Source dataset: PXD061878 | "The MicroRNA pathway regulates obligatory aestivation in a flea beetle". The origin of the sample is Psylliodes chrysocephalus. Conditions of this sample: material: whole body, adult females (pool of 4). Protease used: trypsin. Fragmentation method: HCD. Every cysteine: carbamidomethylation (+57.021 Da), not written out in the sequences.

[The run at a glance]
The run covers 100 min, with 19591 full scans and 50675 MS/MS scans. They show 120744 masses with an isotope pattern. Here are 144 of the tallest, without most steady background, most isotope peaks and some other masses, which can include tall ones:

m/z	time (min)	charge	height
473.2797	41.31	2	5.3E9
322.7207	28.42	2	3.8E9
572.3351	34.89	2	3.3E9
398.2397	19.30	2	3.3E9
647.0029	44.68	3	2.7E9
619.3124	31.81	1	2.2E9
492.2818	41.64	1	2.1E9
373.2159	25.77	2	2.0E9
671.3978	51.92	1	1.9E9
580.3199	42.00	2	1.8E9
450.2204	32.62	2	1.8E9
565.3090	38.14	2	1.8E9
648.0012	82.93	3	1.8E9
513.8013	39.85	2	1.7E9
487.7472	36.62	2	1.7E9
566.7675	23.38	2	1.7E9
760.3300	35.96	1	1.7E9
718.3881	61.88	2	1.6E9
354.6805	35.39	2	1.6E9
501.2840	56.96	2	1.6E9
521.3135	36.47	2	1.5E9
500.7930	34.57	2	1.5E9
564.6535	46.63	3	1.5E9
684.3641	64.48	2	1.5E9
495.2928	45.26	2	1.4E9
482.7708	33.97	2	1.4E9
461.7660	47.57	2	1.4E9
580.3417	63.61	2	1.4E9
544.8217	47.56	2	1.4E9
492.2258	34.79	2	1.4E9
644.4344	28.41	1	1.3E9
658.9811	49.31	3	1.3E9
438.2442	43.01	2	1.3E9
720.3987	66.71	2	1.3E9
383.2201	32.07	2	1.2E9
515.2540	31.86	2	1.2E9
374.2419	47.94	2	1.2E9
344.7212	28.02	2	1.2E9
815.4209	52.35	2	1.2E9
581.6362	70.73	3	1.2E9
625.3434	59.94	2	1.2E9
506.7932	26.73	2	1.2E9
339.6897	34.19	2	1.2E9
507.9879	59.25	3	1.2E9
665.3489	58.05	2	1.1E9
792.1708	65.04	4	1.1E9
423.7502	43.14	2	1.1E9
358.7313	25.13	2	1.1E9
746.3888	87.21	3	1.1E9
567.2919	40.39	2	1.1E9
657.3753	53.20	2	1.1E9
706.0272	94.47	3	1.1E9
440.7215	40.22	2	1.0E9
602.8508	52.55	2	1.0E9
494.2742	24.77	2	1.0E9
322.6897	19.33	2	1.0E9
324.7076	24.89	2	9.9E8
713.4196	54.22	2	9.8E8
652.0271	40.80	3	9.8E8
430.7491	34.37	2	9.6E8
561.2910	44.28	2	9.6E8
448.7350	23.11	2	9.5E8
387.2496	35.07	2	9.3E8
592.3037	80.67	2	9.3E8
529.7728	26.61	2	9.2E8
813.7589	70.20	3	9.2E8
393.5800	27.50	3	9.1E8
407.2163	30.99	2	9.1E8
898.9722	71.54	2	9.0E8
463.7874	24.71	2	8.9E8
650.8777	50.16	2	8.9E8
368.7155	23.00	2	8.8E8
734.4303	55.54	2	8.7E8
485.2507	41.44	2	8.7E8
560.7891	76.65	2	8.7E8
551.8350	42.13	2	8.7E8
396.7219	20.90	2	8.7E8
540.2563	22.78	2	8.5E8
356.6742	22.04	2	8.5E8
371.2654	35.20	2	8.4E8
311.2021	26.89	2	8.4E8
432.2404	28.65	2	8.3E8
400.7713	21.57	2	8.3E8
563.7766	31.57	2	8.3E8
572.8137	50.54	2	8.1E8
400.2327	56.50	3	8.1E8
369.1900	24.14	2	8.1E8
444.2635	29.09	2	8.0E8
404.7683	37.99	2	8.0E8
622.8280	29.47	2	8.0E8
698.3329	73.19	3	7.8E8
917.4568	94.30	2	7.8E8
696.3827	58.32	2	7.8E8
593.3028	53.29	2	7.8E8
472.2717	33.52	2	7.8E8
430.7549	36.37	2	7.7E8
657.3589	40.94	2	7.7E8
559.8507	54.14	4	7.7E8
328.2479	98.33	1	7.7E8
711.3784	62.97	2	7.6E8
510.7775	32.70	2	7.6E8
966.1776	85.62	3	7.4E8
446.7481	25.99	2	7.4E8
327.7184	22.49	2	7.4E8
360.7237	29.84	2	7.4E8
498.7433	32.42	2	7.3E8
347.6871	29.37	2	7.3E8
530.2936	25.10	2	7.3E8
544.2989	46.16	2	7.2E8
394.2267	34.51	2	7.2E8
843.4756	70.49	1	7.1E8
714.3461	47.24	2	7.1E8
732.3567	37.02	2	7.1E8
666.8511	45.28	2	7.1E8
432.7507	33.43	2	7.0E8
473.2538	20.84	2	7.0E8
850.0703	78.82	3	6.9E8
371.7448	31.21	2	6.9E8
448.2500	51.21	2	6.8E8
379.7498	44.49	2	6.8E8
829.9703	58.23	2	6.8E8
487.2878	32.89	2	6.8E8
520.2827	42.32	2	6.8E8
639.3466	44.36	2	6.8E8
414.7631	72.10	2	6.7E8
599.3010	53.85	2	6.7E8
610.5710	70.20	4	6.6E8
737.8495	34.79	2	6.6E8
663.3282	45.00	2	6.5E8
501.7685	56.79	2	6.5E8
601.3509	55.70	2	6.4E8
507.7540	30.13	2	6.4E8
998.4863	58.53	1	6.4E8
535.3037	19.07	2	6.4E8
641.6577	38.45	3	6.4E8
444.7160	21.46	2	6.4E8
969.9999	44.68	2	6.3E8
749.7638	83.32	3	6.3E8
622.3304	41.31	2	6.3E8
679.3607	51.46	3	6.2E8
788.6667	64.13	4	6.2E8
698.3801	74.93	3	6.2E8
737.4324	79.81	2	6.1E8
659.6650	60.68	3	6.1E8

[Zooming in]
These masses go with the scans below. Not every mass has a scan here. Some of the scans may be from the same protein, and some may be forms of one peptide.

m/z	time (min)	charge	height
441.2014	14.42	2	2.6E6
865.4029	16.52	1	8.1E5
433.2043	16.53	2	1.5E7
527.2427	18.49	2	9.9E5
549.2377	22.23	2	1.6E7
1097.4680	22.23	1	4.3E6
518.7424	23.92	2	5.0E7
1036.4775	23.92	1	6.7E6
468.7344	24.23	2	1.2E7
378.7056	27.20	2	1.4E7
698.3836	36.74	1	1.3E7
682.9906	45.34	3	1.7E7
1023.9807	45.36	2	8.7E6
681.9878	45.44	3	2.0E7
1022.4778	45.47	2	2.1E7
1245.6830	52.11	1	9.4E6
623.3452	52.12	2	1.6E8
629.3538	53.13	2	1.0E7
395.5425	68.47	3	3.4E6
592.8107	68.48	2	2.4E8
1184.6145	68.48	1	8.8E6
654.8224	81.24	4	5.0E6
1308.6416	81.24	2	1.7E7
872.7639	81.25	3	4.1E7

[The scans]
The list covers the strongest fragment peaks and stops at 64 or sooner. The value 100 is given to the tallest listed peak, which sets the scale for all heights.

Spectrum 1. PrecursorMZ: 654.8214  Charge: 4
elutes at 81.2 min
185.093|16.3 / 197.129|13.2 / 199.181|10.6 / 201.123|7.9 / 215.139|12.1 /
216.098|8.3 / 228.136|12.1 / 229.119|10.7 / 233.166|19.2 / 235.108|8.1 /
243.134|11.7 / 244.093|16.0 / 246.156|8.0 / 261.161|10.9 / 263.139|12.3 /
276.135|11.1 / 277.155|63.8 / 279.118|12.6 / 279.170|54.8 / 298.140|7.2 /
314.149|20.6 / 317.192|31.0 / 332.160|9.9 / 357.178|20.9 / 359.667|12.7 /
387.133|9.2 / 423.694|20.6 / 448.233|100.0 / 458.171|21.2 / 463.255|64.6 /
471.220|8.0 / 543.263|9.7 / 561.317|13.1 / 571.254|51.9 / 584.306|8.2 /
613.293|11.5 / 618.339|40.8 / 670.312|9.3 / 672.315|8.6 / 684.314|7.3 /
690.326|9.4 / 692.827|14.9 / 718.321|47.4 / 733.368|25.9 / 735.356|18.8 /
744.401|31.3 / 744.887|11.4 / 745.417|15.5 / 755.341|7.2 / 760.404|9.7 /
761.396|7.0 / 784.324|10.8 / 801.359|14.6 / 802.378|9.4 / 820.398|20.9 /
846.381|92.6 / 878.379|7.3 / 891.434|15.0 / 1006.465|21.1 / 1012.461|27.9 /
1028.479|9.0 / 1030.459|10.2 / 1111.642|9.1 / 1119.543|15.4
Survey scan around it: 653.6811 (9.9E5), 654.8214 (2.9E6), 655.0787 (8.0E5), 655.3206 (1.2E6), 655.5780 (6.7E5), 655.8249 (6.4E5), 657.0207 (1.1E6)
What it could be:
- IENQQGMLNLNEIIDASDGIMAAR (prob. 99%)
Source protein: Pyruvate kinase (PSYICH_LOCUS8214, A0A9P0GF63)
Fragment annotation: 246.156 [y2] | 317.192 [y3] | 448.233 [y4] | 561.317 [y5] | 618.339 [y6] | 733.368 [y7] | 820.398 [y8] | 891.434 [y9] | 1006.465 [y10] | 1119.543 [y11] | 243.134 [b2] | 357.178 [b3] | 613.293 [b5] | 670.312 [b6] | 801.359 [b7] | 1028.479 [b9] | 802.378 [y8-H2O] | 784.324 [b7-NH3] | 215.139 [a2] | 471.220 [int(NLNE)]

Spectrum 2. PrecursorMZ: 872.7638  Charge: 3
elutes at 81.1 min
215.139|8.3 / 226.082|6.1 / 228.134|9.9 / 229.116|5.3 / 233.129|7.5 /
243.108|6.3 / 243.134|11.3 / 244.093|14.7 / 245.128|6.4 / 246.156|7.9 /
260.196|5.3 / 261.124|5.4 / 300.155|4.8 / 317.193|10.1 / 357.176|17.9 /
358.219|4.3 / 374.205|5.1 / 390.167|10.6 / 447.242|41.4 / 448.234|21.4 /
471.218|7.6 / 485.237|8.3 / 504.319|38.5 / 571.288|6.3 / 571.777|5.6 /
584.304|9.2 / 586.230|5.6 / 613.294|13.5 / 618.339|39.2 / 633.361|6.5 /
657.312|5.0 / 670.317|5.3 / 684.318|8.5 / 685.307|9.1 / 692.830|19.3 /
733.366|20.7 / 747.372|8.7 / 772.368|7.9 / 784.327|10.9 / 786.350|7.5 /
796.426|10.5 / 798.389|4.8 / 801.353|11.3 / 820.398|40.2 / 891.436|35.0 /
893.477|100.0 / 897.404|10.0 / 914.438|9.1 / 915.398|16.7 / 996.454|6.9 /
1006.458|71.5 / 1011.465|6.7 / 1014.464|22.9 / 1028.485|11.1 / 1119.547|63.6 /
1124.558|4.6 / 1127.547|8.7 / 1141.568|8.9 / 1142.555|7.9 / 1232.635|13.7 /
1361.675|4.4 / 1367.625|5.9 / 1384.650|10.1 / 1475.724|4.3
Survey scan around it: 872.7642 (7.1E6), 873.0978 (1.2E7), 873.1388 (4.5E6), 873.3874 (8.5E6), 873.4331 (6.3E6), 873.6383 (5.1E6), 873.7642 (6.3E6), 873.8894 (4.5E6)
Same neutral mass as scan 1, at another charge and at about the same time. Recurring here: that scan's y3, y4, y6, y7, y8, y9, y10 and y11.
What it could be:
- IENQQGMLNLNEIIDASDGIMAAR (prob. 99%)
Source protein: Pyruvate kinase (PSYICH_LOCUS8214, A0A9P0GF63)
Fragment annotation: 246.156 [y2] | 317.193 [y3] | 448.234 [y4] | 618.339 [y6] | 733.366 [y7] | 820.398 [y8] | 891.436 [y9] | 1006.458 [y10] | 1119.547 [y11] | 1232.635 [y12] | 1361.675 [y13] | 1475.724 [y14] | 243.134 [b2] | 357.176 [b3] | 485.237 [b4] | 613.294 [b5] | 670.317 [b6] | 801.353 [b7] | 914.438 [b8] | 1028.485 [b9] | 1141.568 [b10] | 1384.650 [b12] | 784.327 [b7-NH3] | 1011.465 [b9-NH3] | 1367.625 [b12-NH3] | 215.139 [a2] | 226.082 [int(EN-H2O)] | 228.134 [int(LN)] | 229.116 [int(ID)] | 243.108 [int(NQ)] | 244.093 [int(EN)] | 300.155 [int(IDA)] | 471.218 [int(NLNE)]

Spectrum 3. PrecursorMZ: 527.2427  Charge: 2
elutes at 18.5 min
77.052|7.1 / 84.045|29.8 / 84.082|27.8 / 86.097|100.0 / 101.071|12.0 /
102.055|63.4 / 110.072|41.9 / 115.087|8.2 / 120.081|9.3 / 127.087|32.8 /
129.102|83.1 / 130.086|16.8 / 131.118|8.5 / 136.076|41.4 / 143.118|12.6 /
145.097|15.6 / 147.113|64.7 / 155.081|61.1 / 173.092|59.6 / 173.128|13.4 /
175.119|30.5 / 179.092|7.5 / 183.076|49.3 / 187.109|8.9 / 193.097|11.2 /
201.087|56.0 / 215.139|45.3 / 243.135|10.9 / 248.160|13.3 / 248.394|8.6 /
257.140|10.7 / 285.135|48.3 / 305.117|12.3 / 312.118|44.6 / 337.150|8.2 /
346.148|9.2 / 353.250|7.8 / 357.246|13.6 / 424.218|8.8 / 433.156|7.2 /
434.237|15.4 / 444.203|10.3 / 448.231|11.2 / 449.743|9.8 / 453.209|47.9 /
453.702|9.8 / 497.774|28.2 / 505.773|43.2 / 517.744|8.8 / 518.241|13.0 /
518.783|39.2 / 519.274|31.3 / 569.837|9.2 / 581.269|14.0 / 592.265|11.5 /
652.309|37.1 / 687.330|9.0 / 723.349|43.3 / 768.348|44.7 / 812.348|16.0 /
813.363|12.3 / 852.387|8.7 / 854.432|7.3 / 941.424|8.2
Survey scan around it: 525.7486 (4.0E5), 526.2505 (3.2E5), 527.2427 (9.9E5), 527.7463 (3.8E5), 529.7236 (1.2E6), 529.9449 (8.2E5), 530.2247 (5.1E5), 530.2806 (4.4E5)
What it could be:
- EAEAAM[+15.9949]WTK selected as M+1 (prob. 99%)
Source protein: Pyruvate kinase (PSYICH_LOCUS8214, A0A9P0GF63)
Fragment annotation: 147.113 [y1] | 248.160 [y2] | 434.237 [y3] | 581.269 [y4] | 652.309 [y5] | 723.349 [y6] | 852.387 [y7] | 201.087 [b2] | 129.102 [y1-H2O] | 130.086 [y1-NH3] | 453.209 [y8-H2O 2+] | 453.702 [y8-NH3 2+] | 183.076 [b2-H2O] | 312.118 [b3-H2O] | 102.055 [a1] | 173.092 [a2] | 84.045 [immonium E-H2O] | 84.082 [immonium K-NH3]

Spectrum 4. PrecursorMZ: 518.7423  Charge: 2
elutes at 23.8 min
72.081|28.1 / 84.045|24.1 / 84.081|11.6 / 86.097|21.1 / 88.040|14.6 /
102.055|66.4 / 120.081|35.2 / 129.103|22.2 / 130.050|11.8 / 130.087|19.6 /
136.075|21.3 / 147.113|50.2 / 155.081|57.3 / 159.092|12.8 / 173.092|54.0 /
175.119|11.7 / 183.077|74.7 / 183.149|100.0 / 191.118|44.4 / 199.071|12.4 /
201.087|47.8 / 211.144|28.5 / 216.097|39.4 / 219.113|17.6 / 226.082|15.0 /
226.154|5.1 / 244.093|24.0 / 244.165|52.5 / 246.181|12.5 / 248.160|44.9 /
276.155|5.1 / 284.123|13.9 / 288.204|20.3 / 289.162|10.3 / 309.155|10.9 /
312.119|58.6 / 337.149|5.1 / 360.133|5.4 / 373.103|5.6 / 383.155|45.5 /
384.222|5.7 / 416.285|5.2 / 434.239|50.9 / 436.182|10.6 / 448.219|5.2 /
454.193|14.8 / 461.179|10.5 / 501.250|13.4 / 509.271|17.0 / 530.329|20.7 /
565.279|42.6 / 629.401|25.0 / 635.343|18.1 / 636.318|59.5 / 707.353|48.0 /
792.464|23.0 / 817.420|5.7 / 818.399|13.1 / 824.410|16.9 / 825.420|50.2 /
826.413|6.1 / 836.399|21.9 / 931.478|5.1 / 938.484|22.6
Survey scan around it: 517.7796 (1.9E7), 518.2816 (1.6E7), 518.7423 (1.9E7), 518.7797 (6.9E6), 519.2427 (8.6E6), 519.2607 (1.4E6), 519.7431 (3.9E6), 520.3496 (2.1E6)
What it could be:
- EAEAAMWTK (prob. 99%)
Source protein: Pyruvate kinase (PSYICH_LOCUS8214, A0A9P0GF63)
Fragment annotation: 147.113 [y1] | 248.160 [y2] | 434.239 [y3] | 565.279 [y4] | 636.318 [y5] | 707.353 [y6] | 836.399 [y7] | 201.087 [b2] | 129.103 [y1-H2O] | 130.087 [y1-NH3] | 183.077 [b2-H2O] | 312.119 [b3-H2O] | 383.155 [b4-H2O] | 454.193 [b5-H2O] | 102.055 [a1] | 173.092 [a2] | 84.045 [immonium E-H2O] | 84.081 [immonium K-NH3] | 159.092 [immonium W]
Apparently also in the isolation window: NEYVNAVVK, charge 2, m/z 518.28; its peaks: 244.093 [b2] | 246.181 [y2] | 416.285 [y4] | 530.329 [y5] | 629.401 [y6] | 792.464 [y7]

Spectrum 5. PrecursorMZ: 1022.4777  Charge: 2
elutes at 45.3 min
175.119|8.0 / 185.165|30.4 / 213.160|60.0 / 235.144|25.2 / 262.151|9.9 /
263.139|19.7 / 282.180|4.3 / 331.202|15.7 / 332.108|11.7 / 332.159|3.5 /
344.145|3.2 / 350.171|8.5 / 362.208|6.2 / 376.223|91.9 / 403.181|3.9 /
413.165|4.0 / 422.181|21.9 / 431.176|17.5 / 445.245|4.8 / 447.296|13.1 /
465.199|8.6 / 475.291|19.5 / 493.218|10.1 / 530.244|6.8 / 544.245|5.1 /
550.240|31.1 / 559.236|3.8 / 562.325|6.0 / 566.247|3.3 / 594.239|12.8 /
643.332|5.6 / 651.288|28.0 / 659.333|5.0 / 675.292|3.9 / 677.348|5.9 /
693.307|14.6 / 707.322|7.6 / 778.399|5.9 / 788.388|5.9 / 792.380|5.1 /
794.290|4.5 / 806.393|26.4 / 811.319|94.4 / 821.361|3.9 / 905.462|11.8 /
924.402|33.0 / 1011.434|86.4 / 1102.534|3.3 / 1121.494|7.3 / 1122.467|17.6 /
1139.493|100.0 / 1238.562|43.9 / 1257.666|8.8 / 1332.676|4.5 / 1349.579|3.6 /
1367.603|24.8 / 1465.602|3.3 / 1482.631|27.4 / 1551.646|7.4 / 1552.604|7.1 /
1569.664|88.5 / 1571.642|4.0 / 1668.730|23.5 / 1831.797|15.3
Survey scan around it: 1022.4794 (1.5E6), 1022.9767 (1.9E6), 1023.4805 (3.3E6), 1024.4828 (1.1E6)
What it could be:
- IVYVSDEVQSICTGACSR (prob. 99%)
Source protein: Pyruvate kinase (PSYICH_LOCUS8214, A0A9P0GF63)
Fragment annotation: 175.119 [y1] | 262.151 [y2] | 422.181 [y3] | 493.218 [y4] | 550.240 [y5] | 651.288 [y6] | 811.319 [y7] | 924.402 [y8] | 1011.434 [y9] | 1139.493 [y10] | 1238.562 [y11] | 1367.603 [y12] | 1482.631 [y13] | 1569.664 [y14] | 1668.730 [y15] | 1831.797 [y16] | 213.160 [b2] | 376.223 [b3] | 475.291 [b4] | 562.325 [b5] | 677.348 [b6] | 806.393 [b7] | 905.462 [b8] | 794.290 [y7-NH3] | 1122.467 [y10-NH3] | 1465.602 [y13-NH3] | 1551.646 [y14-H2O] | 788.388 [b7-H2O] | 1102.534 [b10-H2O] | 185.165 [a2] | 447.296 [a4] | 778.399 [a7] | 235.144 [int(VY-CO)] | 263.139 [int(VY)] | 332.108 [int(SDE)] | 332.159 [int(YVS-H2O)] | 344.145 [int(DEV)] | 350.171 [int(YVS)] | 362.208 [int(VYV)] | 431.176 [int(VSDE)] | 465.199 [int(YVSD)]

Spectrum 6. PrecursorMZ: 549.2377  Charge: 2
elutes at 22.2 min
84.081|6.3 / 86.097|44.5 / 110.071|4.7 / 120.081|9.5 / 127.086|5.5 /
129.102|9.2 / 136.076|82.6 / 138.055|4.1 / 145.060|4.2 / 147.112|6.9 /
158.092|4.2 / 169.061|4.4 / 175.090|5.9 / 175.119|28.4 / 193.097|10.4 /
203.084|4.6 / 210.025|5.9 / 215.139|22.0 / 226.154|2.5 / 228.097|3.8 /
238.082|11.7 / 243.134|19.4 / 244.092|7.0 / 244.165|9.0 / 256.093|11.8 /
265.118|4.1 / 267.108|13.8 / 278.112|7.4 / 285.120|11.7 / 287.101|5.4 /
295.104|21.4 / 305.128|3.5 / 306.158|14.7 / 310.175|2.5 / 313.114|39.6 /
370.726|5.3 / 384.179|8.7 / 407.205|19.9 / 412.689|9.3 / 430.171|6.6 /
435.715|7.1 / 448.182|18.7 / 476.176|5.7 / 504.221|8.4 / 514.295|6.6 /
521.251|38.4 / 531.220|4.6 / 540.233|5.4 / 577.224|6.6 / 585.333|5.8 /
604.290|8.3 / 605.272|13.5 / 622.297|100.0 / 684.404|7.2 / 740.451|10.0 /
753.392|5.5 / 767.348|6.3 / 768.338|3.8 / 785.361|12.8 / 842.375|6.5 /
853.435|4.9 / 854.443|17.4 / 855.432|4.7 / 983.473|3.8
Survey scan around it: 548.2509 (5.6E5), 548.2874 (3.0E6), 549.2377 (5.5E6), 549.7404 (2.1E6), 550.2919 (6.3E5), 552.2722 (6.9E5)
What it could be:
- [-17.0265]-QGSGYTNTMR (prob. 99%)
Source protein: Pyruvate kinase (PSYICH_LOCUS8214, A0A9P0GF63)
Fragment annotation: 175.119 [y1] | 306.158 [y2] | 407.205 [y3] | 521.251 [y4] | 622.297 [y5] | 785.361 [y6] | 842.375 [y7] | 169.061 [b2] | 256.093 [b3] | 313.114 [b4] | 476.176 [b5] | 577.224 [b6] | 158.092 [y1-NH3] | 504.221 [y4-NH3] | 604.290 [y5-H2O] | 605.272 [y5-NH3] | 767.348 [y6-H2O] | 768.338 [y6-NH3] | 384.179 [y6-H2O 2+] | 412.689 [y7-H2O 2+] | 238.082 [b3-H2O] | 295.104 [b4-H2O] | 228.097 [a3] | 285.120 [a4] | 448.182 [a5] | 540.233 [precursor-H2O 2+] | 145.060 [int(GS)] | 265.118 [int(YT)] | 136.076 [immonium Y]

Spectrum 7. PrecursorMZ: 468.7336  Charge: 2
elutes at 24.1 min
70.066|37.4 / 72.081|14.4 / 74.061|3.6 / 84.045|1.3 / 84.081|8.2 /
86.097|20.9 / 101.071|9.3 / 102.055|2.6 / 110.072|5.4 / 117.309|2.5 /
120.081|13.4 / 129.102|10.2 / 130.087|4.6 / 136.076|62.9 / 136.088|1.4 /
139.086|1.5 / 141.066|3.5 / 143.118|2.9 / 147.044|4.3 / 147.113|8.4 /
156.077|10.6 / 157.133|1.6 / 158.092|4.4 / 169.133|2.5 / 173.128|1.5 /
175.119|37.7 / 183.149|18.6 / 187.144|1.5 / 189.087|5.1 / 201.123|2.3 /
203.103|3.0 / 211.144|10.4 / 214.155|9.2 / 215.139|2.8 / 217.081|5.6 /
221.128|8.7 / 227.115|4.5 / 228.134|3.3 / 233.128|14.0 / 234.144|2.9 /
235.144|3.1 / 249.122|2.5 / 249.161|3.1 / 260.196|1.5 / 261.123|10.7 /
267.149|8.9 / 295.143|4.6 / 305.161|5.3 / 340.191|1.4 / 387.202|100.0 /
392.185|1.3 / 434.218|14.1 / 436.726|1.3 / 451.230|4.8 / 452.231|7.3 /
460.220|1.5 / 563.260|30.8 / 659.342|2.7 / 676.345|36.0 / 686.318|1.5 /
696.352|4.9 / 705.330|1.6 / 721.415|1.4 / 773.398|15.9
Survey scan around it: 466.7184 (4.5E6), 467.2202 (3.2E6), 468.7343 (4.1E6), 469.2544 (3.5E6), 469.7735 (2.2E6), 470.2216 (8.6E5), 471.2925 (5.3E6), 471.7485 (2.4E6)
What it could be:
- YPLECVR (prob. 99%)
Source protein: Pyruvate kinase (PSYICH_LOCUS8214, A0A9P0GF63)
Fragment annotation: 175.119 [y1] | 434.218 [y3] | 563.260 [y4] | 676.345 [y5] | 773.398 [y6] | 387.202 [y6 2+] | 261.123 [b2] | 158.092 [y1-NH3] | 233.128 [a2] | 460.220 [precursor-NH3 2+] | 183.149 [int(PL-CO)] | 211.144 [int(PL)] | 70.066 [immonium P] | 72.081 [immonium V] | 84.045 [immonium E-H2O] | 86.097 [immonium L/I] | 102.055 [immonium E] | 136.076 [immonium Y]

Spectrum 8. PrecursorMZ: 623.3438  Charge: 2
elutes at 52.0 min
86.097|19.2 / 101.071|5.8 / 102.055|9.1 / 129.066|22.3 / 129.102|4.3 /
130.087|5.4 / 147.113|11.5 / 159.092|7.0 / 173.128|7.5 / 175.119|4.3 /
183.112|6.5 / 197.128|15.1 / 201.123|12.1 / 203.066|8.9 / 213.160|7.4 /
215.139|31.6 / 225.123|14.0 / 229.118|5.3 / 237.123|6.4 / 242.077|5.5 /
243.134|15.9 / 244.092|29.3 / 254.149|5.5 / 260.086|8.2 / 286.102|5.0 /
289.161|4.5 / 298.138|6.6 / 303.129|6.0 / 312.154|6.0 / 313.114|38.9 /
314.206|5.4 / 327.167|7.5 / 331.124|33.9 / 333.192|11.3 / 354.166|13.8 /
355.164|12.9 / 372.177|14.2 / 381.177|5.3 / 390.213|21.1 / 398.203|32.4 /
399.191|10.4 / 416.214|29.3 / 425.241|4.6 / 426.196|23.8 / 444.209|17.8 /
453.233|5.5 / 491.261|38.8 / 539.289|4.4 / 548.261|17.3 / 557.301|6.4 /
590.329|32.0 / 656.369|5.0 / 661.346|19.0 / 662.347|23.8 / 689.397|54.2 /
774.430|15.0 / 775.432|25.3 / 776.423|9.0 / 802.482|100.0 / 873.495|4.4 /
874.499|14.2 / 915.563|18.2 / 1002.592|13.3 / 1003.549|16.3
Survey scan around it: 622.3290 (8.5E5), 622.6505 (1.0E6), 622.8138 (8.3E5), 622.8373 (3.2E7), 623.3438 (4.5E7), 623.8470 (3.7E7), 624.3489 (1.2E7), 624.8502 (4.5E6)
What it could be:
- AGDSIIVVTGWK (prob. 99%)
Source protein: Pyruvate kinase (PSYICH_LOCUS8214, A0A9P0GF63)
Fragment annotation: 147.113 [y1] | 333.192 [y2] | 390.213 [y3] | 491.261 [y4] | 590.329 [y5] | 689.397 [y6] | 802.482 [y7] | 915.563 [y8] | 1002.592 [y9] | 129.066 [b2] | 244.092 [b3] | 331.124 [b4] | 444.209 [b5] | 129.102 [y1-H2O] | 130.087 [y1-NH3] | 313.114 [b4-H2O] | 426.196 [b5-H2O] | 101.071 [a2] | 303.129 [a4] | 416.214 [a5] | 173.128 [int(SI-CO)] | 183.112 [int(SI-H2O)] | 201.123 [int(SI)] | 203.066 [int(DS)] | 213.160 [int(IV)] | 242.077 [int(GDS-H2O)] | 260.086 [int(GDS)] | 314.206 [int(SII)] | 86.097 [immonium L/I] | 159.092 [immonium W]
Apparently also in the isolation window: ELEVLLMQNR, charge 2, m/z 622.84; its peaks: 175.119 [y1] | 243.134 [b2] | 289.161 [y2] | 372.177 [b3] | 548.261 [y4] | 661.346 [y5] | 774.430 [y6] | 873.495 [y7]

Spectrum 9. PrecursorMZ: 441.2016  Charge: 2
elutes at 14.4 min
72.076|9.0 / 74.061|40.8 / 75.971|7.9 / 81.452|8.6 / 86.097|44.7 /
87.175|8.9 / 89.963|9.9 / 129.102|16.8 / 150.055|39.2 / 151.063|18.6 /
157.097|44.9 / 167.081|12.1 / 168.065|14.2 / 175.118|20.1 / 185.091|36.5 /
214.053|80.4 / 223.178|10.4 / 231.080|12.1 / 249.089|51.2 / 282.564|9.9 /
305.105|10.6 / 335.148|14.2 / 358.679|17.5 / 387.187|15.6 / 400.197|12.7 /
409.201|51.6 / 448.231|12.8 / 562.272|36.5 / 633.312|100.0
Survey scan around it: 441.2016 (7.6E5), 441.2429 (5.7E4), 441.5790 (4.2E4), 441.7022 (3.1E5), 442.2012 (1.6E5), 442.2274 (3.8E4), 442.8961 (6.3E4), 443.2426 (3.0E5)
What it could be:
- TM[+15.9949]ANICR (prob. 99%)
Source protein: Pyruvate kinase (PSYICH_LOCUS8214, A0A9P0GF63)
Fragment annotation: 175.118 [y1] | 335.148 [y2] | 448.231 [y3] | 562.272 [y4] | 633.312 [y5] | 249.089 [b2] | 185.091 [b2-CH4SO] | 231.080 [b2-H2O] | 74.061 [a1] | 409.201 [precursor-CH4SO 2+] | 86.097 [immonium L/I]

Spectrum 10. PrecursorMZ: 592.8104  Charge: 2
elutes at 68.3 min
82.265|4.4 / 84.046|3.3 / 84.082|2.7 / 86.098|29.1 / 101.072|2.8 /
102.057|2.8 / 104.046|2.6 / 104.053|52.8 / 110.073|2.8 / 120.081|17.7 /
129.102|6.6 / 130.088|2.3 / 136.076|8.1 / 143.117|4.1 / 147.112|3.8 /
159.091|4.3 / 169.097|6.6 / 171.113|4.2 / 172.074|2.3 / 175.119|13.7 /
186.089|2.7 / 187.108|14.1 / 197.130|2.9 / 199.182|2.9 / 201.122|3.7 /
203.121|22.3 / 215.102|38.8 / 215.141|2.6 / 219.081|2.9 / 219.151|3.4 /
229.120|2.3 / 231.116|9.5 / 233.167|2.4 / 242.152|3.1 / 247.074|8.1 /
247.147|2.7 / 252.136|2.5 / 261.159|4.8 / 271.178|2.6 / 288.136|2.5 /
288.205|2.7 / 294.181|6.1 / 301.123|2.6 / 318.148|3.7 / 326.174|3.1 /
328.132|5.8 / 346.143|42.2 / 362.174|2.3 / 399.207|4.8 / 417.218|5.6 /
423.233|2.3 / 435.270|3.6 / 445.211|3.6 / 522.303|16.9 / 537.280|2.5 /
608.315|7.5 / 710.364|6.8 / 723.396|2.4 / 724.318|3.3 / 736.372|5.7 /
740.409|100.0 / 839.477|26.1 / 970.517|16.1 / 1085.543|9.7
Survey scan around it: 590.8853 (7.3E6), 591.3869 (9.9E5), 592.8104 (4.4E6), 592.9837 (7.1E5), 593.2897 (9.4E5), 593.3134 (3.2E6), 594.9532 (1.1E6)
What it could be:
- VDMVFASFIR (prob. 99%)
Source protein: Pyruvate kinase (PSYICH_LOCUS8214, A0A9P0GF63)
Fragment annotation: 175.119 [y1] | 288.205 [y2] | 435.270 [y3] | 522.303 [y4] | 740.409 [y6] | 839.477 [y7] | 970.517 [y8] | 1085.543 [y9] | 215.102 [b2] | 346.143 [b3] | 445.211 [b4] | 271.178 [y2-NH3] | 328.132 [b3-H2O] | 187.108 [a2] | 318.148 [a3] | 417.218 [a4] | 203.121 [int(MV-CO)] | 219.081 [int(DM-CO)] | 231.116 [int(MV)] | 247.074 [int(DM)] | 261.159 [int(FI)] | 86.098 [immonium L/I] | 104.053 [immonium M] | 120.081 [immonium F]

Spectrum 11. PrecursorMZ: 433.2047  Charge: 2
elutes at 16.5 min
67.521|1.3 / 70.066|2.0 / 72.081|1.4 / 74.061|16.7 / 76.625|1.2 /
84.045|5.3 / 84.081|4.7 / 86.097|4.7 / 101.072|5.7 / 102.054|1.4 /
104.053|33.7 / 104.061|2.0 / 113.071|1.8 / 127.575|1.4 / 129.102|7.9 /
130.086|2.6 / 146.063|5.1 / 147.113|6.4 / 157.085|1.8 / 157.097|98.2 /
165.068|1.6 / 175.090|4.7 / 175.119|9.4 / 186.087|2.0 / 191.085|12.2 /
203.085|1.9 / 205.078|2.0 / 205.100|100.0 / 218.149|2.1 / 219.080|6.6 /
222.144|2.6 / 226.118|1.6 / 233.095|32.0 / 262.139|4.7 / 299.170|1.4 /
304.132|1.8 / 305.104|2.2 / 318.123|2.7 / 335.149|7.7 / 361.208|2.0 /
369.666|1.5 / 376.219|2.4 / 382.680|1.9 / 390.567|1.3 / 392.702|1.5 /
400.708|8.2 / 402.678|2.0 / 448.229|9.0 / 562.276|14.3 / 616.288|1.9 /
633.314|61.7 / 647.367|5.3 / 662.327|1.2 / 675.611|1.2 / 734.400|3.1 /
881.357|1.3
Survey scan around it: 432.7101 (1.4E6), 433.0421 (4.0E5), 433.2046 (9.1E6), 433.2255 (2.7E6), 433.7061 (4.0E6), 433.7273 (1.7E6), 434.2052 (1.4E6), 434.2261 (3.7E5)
Compared with scan 9, the neutral mass is about 15.99 Da lighter. The peaks in common include that scan's y1, y2, y3, y4 and y5. Shifted by that mass: scan 9's b2 to 233.095.
What it could be:
- TMANICR (prob. 99%)
Source protein: Pyruvate kinase (PSYICH_LOCUS8214, A0A9P0GF63)
Fragment annotation: 175.119 [y1] | 335.149 [y2] | 448.229 [y3] | 562.276 [y4] | 633.314 [y5] | 382.680 [y6 2+] | 233.095 [b2] | 304.132 [b3] | 318.123 [y2-NH3] | 616.288 [y5-NH3] | 74.061 [a1] | 205.100 [a2] | 175.090 [int(MA-CO)] | 186.087 [int(AN)] | 203.085 [int(MA)] | 299.170 [int(ANI)] | 86.097 [immonium L/I] | 104.053 [immonium M]

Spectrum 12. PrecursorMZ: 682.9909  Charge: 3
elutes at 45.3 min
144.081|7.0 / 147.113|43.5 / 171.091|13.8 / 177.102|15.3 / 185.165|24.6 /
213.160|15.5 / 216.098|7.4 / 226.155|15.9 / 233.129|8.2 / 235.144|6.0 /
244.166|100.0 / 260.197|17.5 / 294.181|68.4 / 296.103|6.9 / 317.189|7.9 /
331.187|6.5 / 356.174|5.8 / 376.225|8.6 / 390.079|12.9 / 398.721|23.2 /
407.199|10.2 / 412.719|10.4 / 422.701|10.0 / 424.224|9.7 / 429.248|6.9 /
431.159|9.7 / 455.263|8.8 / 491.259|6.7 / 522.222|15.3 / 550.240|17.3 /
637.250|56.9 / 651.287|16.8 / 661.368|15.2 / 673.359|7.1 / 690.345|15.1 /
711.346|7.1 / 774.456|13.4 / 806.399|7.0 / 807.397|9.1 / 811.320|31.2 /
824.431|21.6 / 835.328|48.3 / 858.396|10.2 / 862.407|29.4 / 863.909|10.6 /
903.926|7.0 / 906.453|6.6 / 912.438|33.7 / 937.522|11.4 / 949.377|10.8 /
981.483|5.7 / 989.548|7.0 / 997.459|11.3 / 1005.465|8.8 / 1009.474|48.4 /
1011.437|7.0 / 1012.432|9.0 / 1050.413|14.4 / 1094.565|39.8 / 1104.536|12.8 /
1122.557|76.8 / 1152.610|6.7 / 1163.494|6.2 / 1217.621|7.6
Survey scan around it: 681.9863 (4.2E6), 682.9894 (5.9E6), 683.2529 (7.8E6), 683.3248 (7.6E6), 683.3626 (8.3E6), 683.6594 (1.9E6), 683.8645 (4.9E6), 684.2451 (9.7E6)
What it could be:
- IVYVSDEVQSICTGACSR selected as M+3 (prob. 90%)
Source protein: Pyruvate kinase (PSYICH_LOCUS8214, A0A9P0GF63)
Fragment annotation: 550.240 [y5] | 651.287 [y6] | 811.320 [y7] | 1011.437 [y9] | 213.160 [b2] | 376.225 [b3] | 806.399 [b7] | 185.165 [a2] | 807.397 [b7 isotope] | 1012.432 [y9 isotope]

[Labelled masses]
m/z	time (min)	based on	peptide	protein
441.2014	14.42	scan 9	TM[+15.9949]ANICR	Pyruvate kinase (A0A9P0GF63)
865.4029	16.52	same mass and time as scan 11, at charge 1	TMANICR	Pyruvate kinase (A0A9P0GF63)
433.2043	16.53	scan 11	TMANICR	Pyruvate kinase (A0A9P0GF63)
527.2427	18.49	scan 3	EAEAAM[+15.9949]WTK selected as M+1	Pyruvate kinase (A0A9P0GF63)
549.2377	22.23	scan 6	[-17.0265]-QGSGYTNTMR	Pyruvate kinase (A0A9P0GF63)
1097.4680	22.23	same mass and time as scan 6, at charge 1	[-17.0265]-QGSGYTNTMR	Pyruvate kinase (A0A9P0GF63)
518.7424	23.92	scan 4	EAEAAMWTK	Pyruvate kinase (A0A9P0GF63)
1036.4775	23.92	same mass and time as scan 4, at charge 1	EAEAAMWTK	Pyruvate kinase (A0A9P0GF63)
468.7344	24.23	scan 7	YPLECVR	Pyruvate kinase (A0A9P0GF63)
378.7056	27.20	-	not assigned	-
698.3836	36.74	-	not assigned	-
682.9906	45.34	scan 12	IVYVSDEVQSICTGACSR selected as M+3	Pyruvate kinase (A0A9P0GF63)
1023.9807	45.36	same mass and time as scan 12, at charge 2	IVYVSDEVQSICTGACSR selected as M+3	Pyruvate kinase (A0A9P0GF63)
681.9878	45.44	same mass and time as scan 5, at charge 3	IVYVSDEVQSICTGACSR	Pyruvate kinase (A0A9P0GF63)
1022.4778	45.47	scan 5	IVYVSDEVQSICTGACSR	Pyruvate kinase (A0A9P0GF63)
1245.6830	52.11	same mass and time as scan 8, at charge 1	AGDSIIVVTGWK	Pyruvate kinase (A0A9P0GF63)
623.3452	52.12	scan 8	AGDSIIVVTGWK	Pyruvate kinase (A0A9P0GF63)
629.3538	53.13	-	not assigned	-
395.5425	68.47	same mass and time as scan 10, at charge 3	VDMVFASFIR	Pyruvate kinase (A0A9P0GF63)
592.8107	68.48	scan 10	VDMVFASFIR	Pyruvate kinase (A0A9P0GF63)
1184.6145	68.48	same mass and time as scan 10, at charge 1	VDMVFASFIR	Pyruvate kinase (A0A9P0GF63)
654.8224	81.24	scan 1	IENQQGMLNLNEIIDASDGIMAAR	Pyruvate kinase (A0A9P0GF63)
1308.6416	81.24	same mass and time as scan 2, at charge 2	IENQQGMLNLNEIIDASDGIMAAR	Pyruvate kinase (A0A9P0GF63)
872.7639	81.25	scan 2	IENQQGMLNLNEIIDASDGIMAAR	Pyruvate kinase (A0A9P0GF63)

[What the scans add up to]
- Scans 1, 2, 3, 4, 5, 6, 7, 8, 9, 10, 11 and 12: 8 peptides of Pyruvate kinase (PSYICH_LOCUS8214, A0A9P0GF63). These scans cover residues 276-285, 310-333, 409-431 and 471-510 of its 510 residues.